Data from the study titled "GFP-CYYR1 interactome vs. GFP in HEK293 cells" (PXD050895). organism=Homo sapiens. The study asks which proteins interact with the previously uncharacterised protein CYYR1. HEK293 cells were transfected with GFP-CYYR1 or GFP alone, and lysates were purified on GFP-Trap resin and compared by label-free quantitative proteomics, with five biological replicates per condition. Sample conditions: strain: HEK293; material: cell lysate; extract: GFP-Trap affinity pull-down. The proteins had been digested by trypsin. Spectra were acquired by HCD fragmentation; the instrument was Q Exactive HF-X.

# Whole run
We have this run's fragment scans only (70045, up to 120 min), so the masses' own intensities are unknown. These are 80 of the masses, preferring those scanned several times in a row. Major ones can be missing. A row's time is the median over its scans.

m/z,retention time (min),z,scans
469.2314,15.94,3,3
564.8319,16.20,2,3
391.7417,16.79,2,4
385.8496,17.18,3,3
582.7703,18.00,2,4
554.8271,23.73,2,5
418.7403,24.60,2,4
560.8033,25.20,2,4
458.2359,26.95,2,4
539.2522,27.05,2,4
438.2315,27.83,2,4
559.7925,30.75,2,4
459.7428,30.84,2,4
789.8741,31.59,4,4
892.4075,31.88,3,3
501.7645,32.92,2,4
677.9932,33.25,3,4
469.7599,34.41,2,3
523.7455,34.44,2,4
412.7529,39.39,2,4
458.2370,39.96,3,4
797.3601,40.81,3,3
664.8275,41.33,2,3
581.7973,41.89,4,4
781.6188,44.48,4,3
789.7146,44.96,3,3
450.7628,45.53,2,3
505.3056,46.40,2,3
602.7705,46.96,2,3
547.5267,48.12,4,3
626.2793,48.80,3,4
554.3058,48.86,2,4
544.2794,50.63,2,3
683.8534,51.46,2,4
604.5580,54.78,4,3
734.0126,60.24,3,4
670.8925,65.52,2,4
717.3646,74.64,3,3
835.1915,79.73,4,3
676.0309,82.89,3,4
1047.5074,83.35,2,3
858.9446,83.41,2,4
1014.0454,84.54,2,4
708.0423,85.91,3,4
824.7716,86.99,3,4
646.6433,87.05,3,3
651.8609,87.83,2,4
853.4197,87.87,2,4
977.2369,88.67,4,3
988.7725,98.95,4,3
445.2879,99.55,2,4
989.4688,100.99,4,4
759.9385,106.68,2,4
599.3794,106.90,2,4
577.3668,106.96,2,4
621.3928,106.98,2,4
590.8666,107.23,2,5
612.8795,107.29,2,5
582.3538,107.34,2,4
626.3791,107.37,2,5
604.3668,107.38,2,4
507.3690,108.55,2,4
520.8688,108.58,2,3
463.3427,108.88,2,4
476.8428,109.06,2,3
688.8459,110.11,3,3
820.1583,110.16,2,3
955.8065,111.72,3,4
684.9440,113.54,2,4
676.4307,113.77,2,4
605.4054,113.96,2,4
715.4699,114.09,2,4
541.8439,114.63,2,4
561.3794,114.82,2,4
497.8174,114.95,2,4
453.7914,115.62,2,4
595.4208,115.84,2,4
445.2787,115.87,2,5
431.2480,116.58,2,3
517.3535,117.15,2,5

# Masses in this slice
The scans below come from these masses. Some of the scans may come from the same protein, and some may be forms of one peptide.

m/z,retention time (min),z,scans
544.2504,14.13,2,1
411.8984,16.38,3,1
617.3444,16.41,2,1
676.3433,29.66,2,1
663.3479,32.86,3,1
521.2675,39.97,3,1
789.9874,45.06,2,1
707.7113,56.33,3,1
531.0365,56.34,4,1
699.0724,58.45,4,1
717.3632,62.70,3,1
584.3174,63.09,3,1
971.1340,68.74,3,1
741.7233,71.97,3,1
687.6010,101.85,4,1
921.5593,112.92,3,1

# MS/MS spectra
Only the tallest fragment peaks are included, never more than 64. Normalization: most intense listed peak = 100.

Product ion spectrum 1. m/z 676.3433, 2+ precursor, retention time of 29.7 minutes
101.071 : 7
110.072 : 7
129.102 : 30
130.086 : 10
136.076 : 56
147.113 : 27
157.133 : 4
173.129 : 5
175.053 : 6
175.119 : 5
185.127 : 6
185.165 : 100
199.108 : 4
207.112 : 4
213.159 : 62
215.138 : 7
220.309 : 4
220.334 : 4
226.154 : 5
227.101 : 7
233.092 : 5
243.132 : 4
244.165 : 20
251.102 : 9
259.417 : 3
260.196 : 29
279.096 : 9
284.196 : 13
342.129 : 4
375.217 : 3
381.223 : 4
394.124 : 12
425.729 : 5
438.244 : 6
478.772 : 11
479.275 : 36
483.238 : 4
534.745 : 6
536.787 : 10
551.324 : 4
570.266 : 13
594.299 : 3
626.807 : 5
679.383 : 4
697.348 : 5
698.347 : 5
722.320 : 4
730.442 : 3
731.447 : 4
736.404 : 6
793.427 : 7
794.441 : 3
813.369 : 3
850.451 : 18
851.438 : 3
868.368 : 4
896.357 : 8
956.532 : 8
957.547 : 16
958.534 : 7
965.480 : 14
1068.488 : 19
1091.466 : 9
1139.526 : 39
Plausible peptides:
  VIACDGGGGALGHPK	99%
Identified fragments: 110.072: imm H | 129.102: y(1)-H2O | 130.086: y(1)-NH3 | 147.113: y(1) | 157.133: int(IA-CO) | 175.053: int(AC) | 185.127: int(IA) | 185.165: a(2) | 213.159: b(2) | 226.154: y(2)-H2O | 244.165: y(2) | 284.196: b(3) | 381.223: y(3) | 425.729: y(10)++ | 438.244: y(4) | 483.238: y(11)++ | 534.745: y(12)++ | 551.324: y(5) | 570.266: y(13)++ | 626.807: y(14)++ | 679.383: y(7) | 736.404: y(8) | 793.427: y(9) | 850.451: y(10) | 965.480: y(11) | 1068.488: y(12) | 1139.526: y(13)

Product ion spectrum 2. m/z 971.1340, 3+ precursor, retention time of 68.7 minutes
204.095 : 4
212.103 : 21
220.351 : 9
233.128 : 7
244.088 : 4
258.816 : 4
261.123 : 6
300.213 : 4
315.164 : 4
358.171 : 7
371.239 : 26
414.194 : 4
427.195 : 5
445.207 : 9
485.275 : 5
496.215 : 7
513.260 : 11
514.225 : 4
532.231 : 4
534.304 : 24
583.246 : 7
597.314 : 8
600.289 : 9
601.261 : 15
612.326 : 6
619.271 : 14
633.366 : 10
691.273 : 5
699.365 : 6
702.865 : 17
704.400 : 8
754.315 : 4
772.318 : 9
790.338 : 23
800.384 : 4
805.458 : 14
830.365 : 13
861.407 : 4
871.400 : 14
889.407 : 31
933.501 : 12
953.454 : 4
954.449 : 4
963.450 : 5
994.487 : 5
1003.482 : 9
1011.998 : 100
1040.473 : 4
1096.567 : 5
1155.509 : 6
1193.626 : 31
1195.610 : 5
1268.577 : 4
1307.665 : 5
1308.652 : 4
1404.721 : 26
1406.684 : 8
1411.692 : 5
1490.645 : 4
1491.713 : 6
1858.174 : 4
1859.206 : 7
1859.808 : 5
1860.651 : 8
Plausible peptides:
  VSCSPTSGAVPPYSSSPNPYQTAVYPVR	90%
Identified fragments: 212.103: int(PN) | 233.128: int(PY-CO) | 261.123: int(PY) | 315.164: int(SGAV) | 371.239: y(3) | 414.194: int(PTSGA) | 445.207: int(PPYS) | 534.304: y(4) | 597.314: y(10)++ | 619.271: int(PPYSSS) | 633.366: y(5) | 702.865: y(12)++ | 704.400: y(6) | 772.318: b(9)-H2O | 790.338: b(9) | 805.458: y(7) | 861.407: a(10) | 871.400: b(10)-H2O | 889.407: b(10) | 933.501: y(8) | 954.449: y(17)-H2O++ | 1003.482: y(18)-NH3++ | 1011.998: y(18)++ | 1096.567: y(9) | 1193.626: y(10) | 1307.665: y(11) | 1404.721: y(12) | 1406.684: y(27)++

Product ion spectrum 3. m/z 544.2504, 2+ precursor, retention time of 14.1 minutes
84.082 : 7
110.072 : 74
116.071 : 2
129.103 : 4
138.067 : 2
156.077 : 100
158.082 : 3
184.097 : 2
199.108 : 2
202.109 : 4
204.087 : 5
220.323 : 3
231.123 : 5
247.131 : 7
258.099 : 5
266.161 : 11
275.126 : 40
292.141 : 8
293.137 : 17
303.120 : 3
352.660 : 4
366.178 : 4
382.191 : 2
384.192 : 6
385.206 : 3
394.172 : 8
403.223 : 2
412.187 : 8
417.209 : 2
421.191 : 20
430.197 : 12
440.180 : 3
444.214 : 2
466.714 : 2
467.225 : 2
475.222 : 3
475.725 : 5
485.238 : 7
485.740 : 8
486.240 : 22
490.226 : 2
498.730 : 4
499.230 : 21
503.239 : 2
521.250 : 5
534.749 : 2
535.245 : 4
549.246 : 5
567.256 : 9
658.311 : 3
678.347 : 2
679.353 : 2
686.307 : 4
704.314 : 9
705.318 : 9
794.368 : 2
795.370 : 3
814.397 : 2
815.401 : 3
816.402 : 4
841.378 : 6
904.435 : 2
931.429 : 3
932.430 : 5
Plausible peptides: no confident match

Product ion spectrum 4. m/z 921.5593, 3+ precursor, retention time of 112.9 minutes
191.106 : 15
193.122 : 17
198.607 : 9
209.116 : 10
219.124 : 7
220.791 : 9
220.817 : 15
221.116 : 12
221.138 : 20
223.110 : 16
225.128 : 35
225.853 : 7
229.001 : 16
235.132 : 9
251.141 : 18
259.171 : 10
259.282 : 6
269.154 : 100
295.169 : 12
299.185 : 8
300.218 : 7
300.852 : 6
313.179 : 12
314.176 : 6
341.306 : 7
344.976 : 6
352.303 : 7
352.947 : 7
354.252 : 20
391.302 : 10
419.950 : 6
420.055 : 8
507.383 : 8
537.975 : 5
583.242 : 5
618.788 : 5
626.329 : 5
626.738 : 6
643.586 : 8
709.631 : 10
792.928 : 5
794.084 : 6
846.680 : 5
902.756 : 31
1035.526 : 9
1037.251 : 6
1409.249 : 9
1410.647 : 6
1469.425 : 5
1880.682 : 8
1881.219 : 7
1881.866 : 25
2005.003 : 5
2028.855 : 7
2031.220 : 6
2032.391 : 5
Plausible peptides: no reliable match

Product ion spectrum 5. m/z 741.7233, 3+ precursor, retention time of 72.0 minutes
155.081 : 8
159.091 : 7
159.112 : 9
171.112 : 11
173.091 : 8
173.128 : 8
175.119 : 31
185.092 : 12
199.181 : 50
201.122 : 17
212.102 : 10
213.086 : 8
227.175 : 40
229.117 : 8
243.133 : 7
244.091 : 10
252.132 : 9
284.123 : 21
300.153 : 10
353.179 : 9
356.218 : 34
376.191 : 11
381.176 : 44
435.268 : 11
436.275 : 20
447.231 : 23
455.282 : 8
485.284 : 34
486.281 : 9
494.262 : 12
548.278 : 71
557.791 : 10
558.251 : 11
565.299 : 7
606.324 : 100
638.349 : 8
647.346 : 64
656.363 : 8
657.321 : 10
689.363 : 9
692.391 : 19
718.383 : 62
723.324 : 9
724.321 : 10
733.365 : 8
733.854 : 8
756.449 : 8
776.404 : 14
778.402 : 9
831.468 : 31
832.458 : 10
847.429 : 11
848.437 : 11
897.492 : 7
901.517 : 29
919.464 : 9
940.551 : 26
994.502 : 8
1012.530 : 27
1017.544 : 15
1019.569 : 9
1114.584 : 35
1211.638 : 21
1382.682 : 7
Plausible peptides:
  ILEVGGSLQDPPGELAVTANSR	99%
Identified fragments: 155.081: int(PG) | 171.112: int(AV) | 173.091: int(TA) | 173.128: int(SL-CO) | 175.119: y(1) | 185.092: int(DP-CO) | 199.181: a(2) | 201.122: int(SL) | 213.086: int(DP) | 227.175: b(2) | 229.117: int(EV) | 243.133: int(LE) | 244.091: int(QD) | 252.132: int(PPG) | 284.123: int(PGE) | 300.153: int(GEL) | 356.218: b(3) | 376.191: y(3) | 381.176: int(PPGE) | 447.231: y(4) | 455.282: b(4) | 494.262: int(PPGEL) | 548.278: y(5) | 557.791: y(11)++ | 565.299: int(PPGELA) | 606.324: y(12)++ | 638.349: b(7)-H2O | 647.346: y(6) | 656.363: b(7) | 718.383: y(7) | 831.468: y(8) | 847.429: y(17)-H2O++ | 1012.530: b(10) | 1114.584: y(11) | 1211.638: y(12)

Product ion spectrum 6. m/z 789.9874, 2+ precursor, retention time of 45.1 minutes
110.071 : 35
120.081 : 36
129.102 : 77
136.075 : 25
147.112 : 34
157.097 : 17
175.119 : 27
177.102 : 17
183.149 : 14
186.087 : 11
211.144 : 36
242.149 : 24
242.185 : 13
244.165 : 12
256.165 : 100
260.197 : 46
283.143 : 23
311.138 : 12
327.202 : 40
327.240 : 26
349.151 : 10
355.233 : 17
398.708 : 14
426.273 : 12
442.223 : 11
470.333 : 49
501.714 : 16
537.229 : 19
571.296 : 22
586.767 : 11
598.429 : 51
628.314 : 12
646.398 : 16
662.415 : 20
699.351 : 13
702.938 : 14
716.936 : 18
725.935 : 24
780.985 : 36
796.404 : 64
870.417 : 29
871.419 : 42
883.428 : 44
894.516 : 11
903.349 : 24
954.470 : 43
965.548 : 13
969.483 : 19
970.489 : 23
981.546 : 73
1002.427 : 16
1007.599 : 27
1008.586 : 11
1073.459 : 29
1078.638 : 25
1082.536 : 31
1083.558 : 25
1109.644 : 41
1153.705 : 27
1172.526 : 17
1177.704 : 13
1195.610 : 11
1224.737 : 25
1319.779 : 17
Plausible peptides:
  VGVVAGGGRIDKPILK	99%
Identified fragments: 129.102: a(2) | 147.112: y(1) | 157.097: b(2) | 186.087: int(AGG) | 242.185: y(2)-H2O | 256.165: b(3) | 260.197: y(2) | 327.202: int(GVVA) | 327.240: a(4) | 355.233: b(4) | 426.273: b(5) | 470.333: y(4) | 598.429: y(5) | 662.415: y(13)++ | 702.938: y(14)-H2O++ | 716.936: b(15)++ | 780.985: prec-H2O++ | 981.546: b(11) | 1109.644: b(12) | 1153.705: y(11) | 1224.737: y(12) | 1319.779: b(14)

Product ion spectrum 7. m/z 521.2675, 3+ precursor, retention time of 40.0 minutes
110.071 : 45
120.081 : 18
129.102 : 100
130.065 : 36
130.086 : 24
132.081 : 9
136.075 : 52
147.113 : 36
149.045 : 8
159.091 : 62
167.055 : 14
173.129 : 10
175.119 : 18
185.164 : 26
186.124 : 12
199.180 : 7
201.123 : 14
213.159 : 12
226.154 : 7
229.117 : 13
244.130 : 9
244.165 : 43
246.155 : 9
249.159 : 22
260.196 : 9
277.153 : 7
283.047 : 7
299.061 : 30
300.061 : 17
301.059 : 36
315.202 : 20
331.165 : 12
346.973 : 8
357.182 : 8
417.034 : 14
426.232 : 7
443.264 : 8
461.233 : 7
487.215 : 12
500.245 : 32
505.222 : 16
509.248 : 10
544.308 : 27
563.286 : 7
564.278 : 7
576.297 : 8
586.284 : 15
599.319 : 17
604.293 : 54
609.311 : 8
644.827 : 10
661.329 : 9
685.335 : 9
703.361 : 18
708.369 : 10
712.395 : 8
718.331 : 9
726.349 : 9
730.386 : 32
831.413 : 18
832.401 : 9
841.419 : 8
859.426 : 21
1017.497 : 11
Plausible peptides:
  KDSSSVVEWTQAPK	99%
Identified fragments: 129.102: y(1)-H2O | 130.086: y(1)-NH3 | 147.113: y(1) | 159.091: imm W | 226.154: y(2)-H2O | 244.130: b(2) | 244.165: y(2) | 315.202: y(3) | 331.165: b(3) | 357.182: y(6)-NH3++ | 426.232: y(4)-NH3 | 443.264: y(4) | 487.215: b(5)-H2O | 505.222: b(5) | 544.308: y(5) | 576.297: a(6) | 586.284: b(6)-H2O | 604.293: b(6) | 703.361: b(7) | 730.386: y(6) | 832.401: b(8) | 841.419: y(7)-H2O | 859.426: y(7)

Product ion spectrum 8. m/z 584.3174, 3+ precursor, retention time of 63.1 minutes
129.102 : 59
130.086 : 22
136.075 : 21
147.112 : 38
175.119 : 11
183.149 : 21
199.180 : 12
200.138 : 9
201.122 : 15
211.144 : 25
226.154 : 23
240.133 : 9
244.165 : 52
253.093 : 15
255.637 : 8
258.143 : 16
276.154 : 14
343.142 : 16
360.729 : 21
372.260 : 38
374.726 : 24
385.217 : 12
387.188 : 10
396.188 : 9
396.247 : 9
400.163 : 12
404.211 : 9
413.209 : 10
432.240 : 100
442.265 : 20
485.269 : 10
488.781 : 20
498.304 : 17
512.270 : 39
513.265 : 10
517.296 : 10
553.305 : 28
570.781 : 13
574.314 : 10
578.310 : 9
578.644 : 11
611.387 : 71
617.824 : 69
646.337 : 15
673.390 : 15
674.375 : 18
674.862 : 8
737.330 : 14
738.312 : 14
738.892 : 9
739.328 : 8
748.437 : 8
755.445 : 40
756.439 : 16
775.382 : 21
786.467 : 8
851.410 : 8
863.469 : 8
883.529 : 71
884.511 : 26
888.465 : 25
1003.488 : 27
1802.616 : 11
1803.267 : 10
Plausible peptides:
  IRDILHDLEEIQEK	99%
Identified fragments: 129.102: y(1)-H2O | 130.086: y(1)-NH3 | 147.112: y(1) | 253.093: int(HD) | 258.143: y(2)-H2O | 276.154: y(2) | 374.726: b(6)++ | 385.217: b(3) | 387.188: y(3)-NH3 | 404.211: y(3) | 432.240: b(7)++ | 488.781: b(8)++ | 498.304: b(4) | 517.296: y(4) | 553.305: b(9)++ | 570.781: y(9)++ | 578.310: prec-H2O+++ | 578.644: prec-NH3+++ | 611.387: b(5) | 617.824: b(10)++ | 646.337: y(5) | 674.375: b(11)++ | 674.862: y(11)-H2O++ | 748.437: b(6) | 775.382: y(6) | 863.469: b(7) | 888.465: y(7) | 1003.488: y(8)

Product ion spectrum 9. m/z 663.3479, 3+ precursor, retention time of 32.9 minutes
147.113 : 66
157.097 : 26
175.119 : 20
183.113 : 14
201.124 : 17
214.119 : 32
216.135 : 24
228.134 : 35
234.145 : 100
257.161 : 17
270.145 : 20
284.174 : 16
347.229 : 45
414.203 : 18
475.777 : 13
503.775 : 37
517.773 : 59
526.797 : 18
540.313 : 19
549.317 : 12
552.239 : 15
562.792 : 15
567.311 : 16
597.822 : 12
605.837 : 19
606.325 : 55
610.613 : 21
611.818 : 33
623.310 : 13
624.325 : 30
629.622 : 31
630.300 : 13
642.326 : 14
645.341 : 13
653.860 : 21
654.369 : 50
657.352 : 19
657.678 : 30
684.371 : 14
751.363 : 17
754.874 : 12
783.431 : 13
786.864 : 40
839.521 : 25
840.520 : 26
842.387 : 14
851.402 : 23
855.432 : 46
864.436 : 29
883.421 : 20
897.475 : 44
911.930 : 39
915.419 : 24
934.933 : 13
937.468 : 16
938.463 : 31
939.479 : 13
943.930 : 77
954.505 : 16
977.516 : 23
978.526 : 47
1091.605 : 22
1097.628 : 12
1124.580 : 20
Plausible peptides:
  GDRILEVNHVNVEGATHK	99%
Identified fragments: 147.113: y(1) | 284.174: y(2) | 517.773: b(9)++ | 567.311: b(10)++ | 624.325: b(11)++ | 642.326: y(6) | 657.352: prec-H2O+++ | 657.678: prec-NH3+++ | 684.371: b(6) | 783.431: b(7) | 855.432: y(8) | 897.475: b(8) | 937.468: y(9)-NH3 | 954.505: y(9)

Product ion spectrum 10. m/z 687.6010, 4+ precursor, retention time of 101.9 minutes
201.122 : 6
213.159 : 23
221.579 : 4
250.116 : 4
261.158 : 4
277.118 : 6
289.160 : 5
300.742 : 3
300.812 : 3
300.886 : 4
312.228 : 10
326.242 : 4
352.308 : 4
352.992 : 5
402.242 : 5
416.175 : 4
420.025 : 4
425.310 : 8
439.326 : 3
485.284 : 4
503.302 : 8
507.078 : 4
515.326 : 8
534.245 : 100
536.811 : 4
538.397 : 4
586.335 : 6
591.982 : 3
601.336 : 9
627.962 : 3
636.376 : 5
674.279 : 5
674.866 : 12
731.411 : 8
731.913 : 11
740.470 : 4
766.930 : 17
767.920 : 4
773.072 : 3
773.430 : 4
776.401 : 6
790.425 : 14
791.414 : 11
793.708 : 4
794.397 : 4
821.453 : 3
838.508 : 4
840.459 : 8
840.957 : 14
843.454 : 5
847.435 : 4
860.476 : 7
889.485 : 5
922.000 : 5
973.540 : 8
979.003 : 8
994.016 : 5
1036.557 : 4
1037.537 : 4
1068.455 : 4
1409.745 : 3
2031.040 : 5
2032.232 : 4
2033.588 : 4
Plausible peptides:
  VGMDSTTVNYFALFEVISHSFVRK	99%
Identified fragments: 536.811: y(9)++ | 601.336: y(10)++ | 636.376: y(5) | 674.279: b(7)-H2O | 674.866: y(11)++ | 731.411: y(12)++ | 731.913: y(12)++ 13C | 766.930: y(13)++ | 773.430: y(6) | 840.459: y(14)++ | 840.957: y(14)++ 13C | 843.454: y(7)-NH3 | 860.476: y(7) | 922.000: y(15)++ | 973.540: y(8) | 979.003: y(16)++ | 1068.455: b(10)

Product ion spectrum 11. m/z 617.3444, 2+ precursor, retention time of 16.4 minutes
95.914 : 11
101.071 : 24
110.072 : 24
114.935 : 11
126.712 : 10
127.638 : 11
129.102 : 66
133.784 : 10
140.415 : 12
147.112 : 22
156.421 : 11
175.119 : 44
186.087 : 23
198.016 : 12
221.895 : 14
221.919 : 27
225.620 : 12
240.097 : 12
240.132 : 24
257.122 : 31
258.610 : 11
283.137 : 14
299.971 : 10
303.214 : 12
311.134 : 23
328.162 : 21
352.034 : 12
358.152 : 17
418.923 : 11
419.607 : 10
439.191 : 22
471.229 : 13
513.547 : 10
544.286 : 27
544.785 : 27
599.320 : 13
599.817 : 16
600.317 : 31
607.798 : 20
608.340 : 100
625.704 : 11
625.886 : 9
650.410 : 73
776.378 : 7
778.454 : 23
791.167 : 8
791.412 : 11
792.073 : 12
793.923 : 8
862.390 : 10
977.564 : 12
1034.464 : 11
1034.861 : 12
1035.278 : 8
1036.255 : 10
Plausible peptides:
  QGAAQQPHLRK	99%
Identified fragments: 101.071: a(1) | 110.072: imm H | 129.102: y(1)-H2O | 147.112: y(1) | 186.087: b(2) | 240.097: b(3)-NH3 | 257.122: b(3) | 303.214: y(2) | 311.134: b(4)-NH3 | 328.162: b(4) | 439.191: b(5)-NH3 | 544.286: b(10)++ | 544.785: b(10)++ 13C | 608.340: prec-H2O++ | 650.410: y(5) | 778.454: y(6) | 977.564: y(8)

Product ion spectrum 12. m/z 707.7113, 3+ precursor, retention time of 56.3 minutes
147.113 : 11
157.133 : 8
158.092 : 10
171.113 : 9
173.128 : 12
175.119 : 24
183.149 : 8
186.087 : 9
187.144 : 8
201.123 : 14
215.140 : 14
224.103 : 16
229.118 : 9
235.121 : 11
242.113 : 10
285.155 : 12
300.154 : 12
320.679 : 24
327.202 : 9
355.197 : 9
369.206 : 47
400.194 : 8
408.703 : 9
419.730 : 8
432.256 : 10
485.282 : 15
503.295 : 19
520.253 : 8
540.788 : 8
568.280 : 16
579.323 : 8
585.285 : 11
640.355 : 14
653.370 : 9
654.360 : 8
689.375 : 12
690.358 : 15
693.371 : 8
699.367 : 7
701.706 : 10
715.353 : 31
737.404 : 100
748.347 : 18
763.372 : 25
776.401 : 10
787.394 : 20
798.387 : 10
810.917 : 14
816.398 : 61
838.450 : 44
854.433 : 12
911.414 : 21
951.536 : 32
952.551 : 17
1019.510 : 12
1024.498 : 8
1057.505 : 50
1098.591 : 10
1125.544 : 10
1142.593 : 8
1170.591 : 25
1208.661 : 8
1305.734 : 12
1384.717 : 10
Plausible peptides:
  RDQPAFTPSGILTPHALGSR	99%
Identified fragments: 158.092: y(1)-NH3 | 171.113: int(GI) | 175.119: y(1) | 187.144: int(LT-CO) | 215.140: int(LT) | 224.103: int(PSG-H2O) | 235.121: int(PH) | 242.113: int(PSG) | 320.679: y(6)++ | 355.197: int(PSGI) | 369.206: y(7)++ | 400.194: b(3) | 408.703: b(7)++ | 419.730: y(8)++ | 432.256: y(4) | 485.282: y(5)-H2O | 503.295: y(5) | 520.253: b(10)-H2O++ | 568.280: b(5) | 640.355: y(6) | 653.370: y(13)++ | 701.706: prec-H2O+++ | 715.353: b(6) | 737.404: y(7) | 798.387: b(7)-H2O | 816.398: b(7) | 838.450: y(8) | 951.536: y(9) | 1057.505: b(10) | 1142.593: a(11) | 1170.591: b(11) | 1305.734: y(13) | 1384.717: b(13)

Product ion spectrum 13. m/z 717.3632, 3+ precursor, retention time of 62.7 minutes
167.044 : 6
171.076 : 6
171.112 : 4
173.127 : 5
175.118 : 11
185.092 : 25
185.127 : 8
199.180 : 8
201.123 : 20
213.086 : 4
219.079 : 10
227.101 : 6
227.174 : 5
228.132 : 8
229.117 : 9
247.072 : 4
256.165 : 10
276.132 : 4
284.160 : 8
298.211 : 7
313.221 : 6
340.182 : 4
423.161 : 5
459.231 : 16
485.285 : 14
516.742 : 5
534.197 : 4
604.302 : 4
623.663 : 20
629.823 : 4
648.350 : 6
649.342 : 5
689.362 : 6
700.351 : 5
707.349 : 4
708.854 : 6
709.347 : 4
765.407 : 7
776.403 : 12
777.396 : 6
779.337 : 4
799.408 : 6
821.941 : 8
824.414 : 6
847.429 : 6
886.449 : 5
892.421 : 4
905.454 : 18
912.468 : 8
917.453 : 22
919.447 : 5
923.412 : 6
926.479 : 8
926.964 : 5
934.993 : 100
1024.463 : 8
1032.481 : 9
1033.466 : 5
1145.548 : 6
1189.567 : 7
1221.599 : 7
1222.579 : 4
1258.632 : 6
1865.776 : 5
Plausible peptides:
  VEQM[Oxidation]FQILLDPEEKGTEK	90%
Identified fragments: 201.123: a(2) | 229.117: b(2) | 459.231: y(8)++ | 516.742: y(9)++ | 629.823: y(11)++ | 779.337: b(6) | 892.421: b(7) | 917.453: y(8) | 1032.481: y(9) | 1145.548: y(10) | 1258.632: y(11)

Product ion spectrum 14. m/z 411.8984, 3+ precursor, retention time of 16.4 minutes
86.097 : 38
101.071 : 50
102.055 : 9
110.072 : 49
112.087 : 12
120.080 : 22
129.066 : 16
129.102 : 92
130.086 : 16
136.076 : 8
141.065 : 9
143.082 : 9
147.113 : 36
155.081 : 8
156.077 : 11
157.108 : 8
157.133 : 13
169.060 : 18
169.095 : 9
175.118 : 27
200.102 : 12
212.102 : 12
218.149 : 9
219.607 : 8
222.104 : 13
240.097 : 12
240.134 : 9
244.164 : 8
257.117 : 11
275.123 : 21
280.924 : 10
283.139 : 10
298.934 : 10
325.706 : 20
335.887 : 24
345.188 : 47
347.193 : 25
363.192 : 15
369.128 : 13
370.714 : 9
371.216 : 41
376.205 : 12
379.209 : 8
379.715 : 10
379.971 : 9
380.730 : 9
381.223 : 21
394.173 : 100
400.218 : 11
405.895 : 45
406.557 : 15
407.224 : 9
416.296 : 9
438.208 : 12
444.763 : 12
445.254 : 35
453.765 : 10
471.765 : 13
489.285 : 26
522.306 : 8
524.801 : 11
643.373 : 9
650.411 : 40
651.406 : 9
Plausible peptides:
  QGAAQQPHLRK	99%
Identified fragments: 86.097: imm L/I | 101.071: a(1) | 110.072: imm H | 112.087: imm R-NH3 | 129.102: y(1)-H2O | 130.086: y(1)-NH3 | 147.113: y(1) | 169.060: b(2)-NH3 | 200.102: int(GAA) | 240.097: b(3)-NH3 | 325.706: y(5)++ | 381.223: y(6)-NH3++ | 405.895: prec-H2O+++ | 416.296: y(3) | 438.208: b(5)-H2O | 445.254: y(7)-NH3++ | 453.765: y(7)++ | 489.285: y(8)++ | 524.801: y(9)++ | 650.411: y(5)

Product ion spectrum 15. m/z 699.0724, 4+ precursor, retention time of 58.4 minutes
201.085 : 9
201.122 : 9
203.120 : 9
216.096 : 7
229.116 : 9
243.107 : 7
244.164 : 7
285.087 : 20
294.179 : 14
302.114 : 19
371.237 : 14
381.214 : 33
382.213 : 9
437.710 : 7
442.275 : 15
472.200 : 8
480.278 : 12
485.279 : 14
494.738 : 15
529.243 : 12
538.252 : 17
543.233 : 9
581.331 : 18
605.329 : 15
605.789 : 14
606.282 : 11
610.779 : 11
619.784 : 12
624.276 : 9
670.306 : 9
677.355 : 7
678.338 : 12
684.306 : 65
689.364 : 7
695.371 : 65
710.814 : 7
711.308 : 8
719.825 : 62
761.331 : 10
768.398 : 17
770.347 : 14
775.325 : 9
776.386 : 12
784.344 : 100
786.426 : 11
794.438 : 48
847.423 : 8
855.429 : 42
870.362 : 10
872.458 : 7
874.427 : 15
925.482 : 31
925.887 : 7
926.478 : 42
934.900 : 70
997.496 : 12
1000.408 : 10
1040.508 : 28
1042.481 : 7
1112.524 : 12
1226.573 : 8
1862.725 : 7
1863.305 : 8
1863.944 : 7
Plausible peptides:
  GHRGSEHLNSYEAEWDMVNTVSFK	99%
Identified fragments: 201.085: int(EA) | 201.122: int(TV) | 216.096: int(NT) | 294.179: y(2) | 302.114: int(WD) | 381.214: y(3) | 437.710: b(8)++ | 480.278: y(4) | 494.738: b(9)++ | 529.243: b(10)-H2O++ | 538.252: b(10)++ | 581.331: y(5) | 606.282: b(6)-H2O | 610.779: b(11)-H2O++ | 619.784: b(11)++ | 624.276: b(6) | 677.355: y(6)-H2O | 678.338: y(6)-NH3 | 684.306: b(12)++ | 695.371: y(6) | 710.814: b(13)-H2O++ | 711.308: b(13)-NH3++ | 719.825: b(13)++ | 761.331: b(7) | 784.344: b(14)++ | 794.438: y(7) | 874.427: b(8) | 925.482: y(8) | 925.887: b(16)-H2O++ | 934.900: b(16)++ | 1000.408: b(17)++ | 1040.508: y(9) | 1226.573: y(10)

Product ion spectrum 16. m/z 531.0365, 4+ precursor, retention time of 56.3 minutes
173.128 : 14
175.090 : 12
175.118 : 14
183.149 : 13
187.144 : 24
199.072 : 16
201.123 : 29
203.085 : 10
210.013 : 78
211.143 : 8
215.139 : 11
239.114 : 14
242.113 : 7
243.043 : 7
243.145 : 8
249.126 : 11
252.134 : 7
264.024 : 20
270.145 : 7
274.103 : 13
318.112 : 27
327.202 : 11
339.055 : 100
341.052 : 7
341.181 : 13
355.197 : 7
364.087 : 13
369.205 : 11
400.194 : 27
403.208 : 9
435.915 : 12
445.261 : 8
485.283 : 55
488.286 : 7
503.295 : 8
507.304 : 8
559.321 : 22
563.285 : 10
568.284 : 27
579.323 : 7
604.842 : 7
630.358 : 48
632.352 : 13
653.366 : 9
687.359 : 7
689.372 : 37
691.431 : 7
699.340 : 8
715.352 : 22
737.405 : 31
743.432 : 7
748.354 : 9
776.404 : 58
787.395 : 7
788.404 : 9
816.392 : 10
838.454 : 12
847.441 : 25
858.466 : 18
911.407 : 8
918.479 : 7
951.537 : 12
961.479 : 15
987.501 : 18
Same neutral mass as scan 12, at another charge and at about the same time. Shared peaks include scan 12's b(7), y(1), y(5), y(7), y(7)++, y(8), y(9) and y(13)++.
Plausible peptides:
  RDQPAFTPSGILTPHALGSR	99%
Identified fragments: 175.118: y(1) | 242.113: int(PSG) | 243.145: y(5)-H2O++ | 249.126: b(4)++ | 355.197: int(PSGI) | 369.205: y(7)++ | 400.194: b(3) | 435.915: y(13)+++ | 485.283: y(5)-H2O | 503.295: y(5) | 568.284: b(5) | 604.842: y(12)++ | 653.366: y(13)++ | 687.359: a(6) | 715.352: b(6) | 737.405: y(7) | 788.404: a(7) | 816.392: b(7) | 838.454: y(8) | 951.537: y(9)

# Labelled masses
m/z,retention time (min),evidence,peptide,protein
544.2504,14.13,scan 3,unlabelled,-
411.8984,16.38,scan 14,QGAAQQPHLRK,RNF135
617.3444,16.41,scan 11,QGAAQQPHLRK,RNF135
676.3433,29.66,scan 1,VIACDGGGGALGHPK,NDUFS6
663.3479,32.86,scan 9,GDRILEVNHVNVEGATHK,SNX27
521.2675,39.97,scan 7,KDSSSVVEWTQAPK,TBC1D15
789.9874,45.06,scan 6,VGVVAGGGRIDKPILK,RPL8
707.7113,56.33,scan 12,RDQPAFTPSGILTPHALGSR,XRN2
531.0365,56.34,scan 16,RDQPAFTPSGILTPHALGSR,XRN2
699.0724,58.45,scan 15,GHRGSEHLNSYEAEWDMVNTVSFK,TBC1D15
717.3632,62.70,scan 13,VEQM[Oxidation]FQILLDPEEKGTEK,UNC45A
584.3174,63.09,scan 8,IRDILHDLEEIQEK,RNF135
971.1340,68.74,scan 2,VSCSPTSGAVPPYSSSPNPYQTAVYPVR,FAM168B
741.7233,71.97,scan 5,ILEVGGSLQDPPGELAVTANSR,UNC45A
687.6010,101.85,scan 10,VGMDSTTVNYFALFEVISHSFVRK,SNX27
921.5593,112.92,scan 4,unlabelled,-

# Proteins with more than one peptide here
- Scans 5 and 13: 2 peptides of Protein unc-45 homolog A (UNC45A, Q9H3U1). These scans cover residues 153-170 and 347-368 of its 944 residues.
- Scans 7 and 15: 2 peptides of TBC1 domain family member 15 (TBC1D15, Q8TC07). These scans cover residues 68-81 and 84-107 of its 691 residues.
- Scans 8, 11 and 14: 2 peptides of E3 ubiquitin-protein ligase RNF135 (RNF135, Q8IUD6). These scans cover residues 64-74 and 197-210 of its 432 residues.
- Scans 9 and 10: 2 peptides of Sorting nexin-27 (SNX27, Q96L92). These scans cover residues 98-115 and 308-331 of its 541 residues.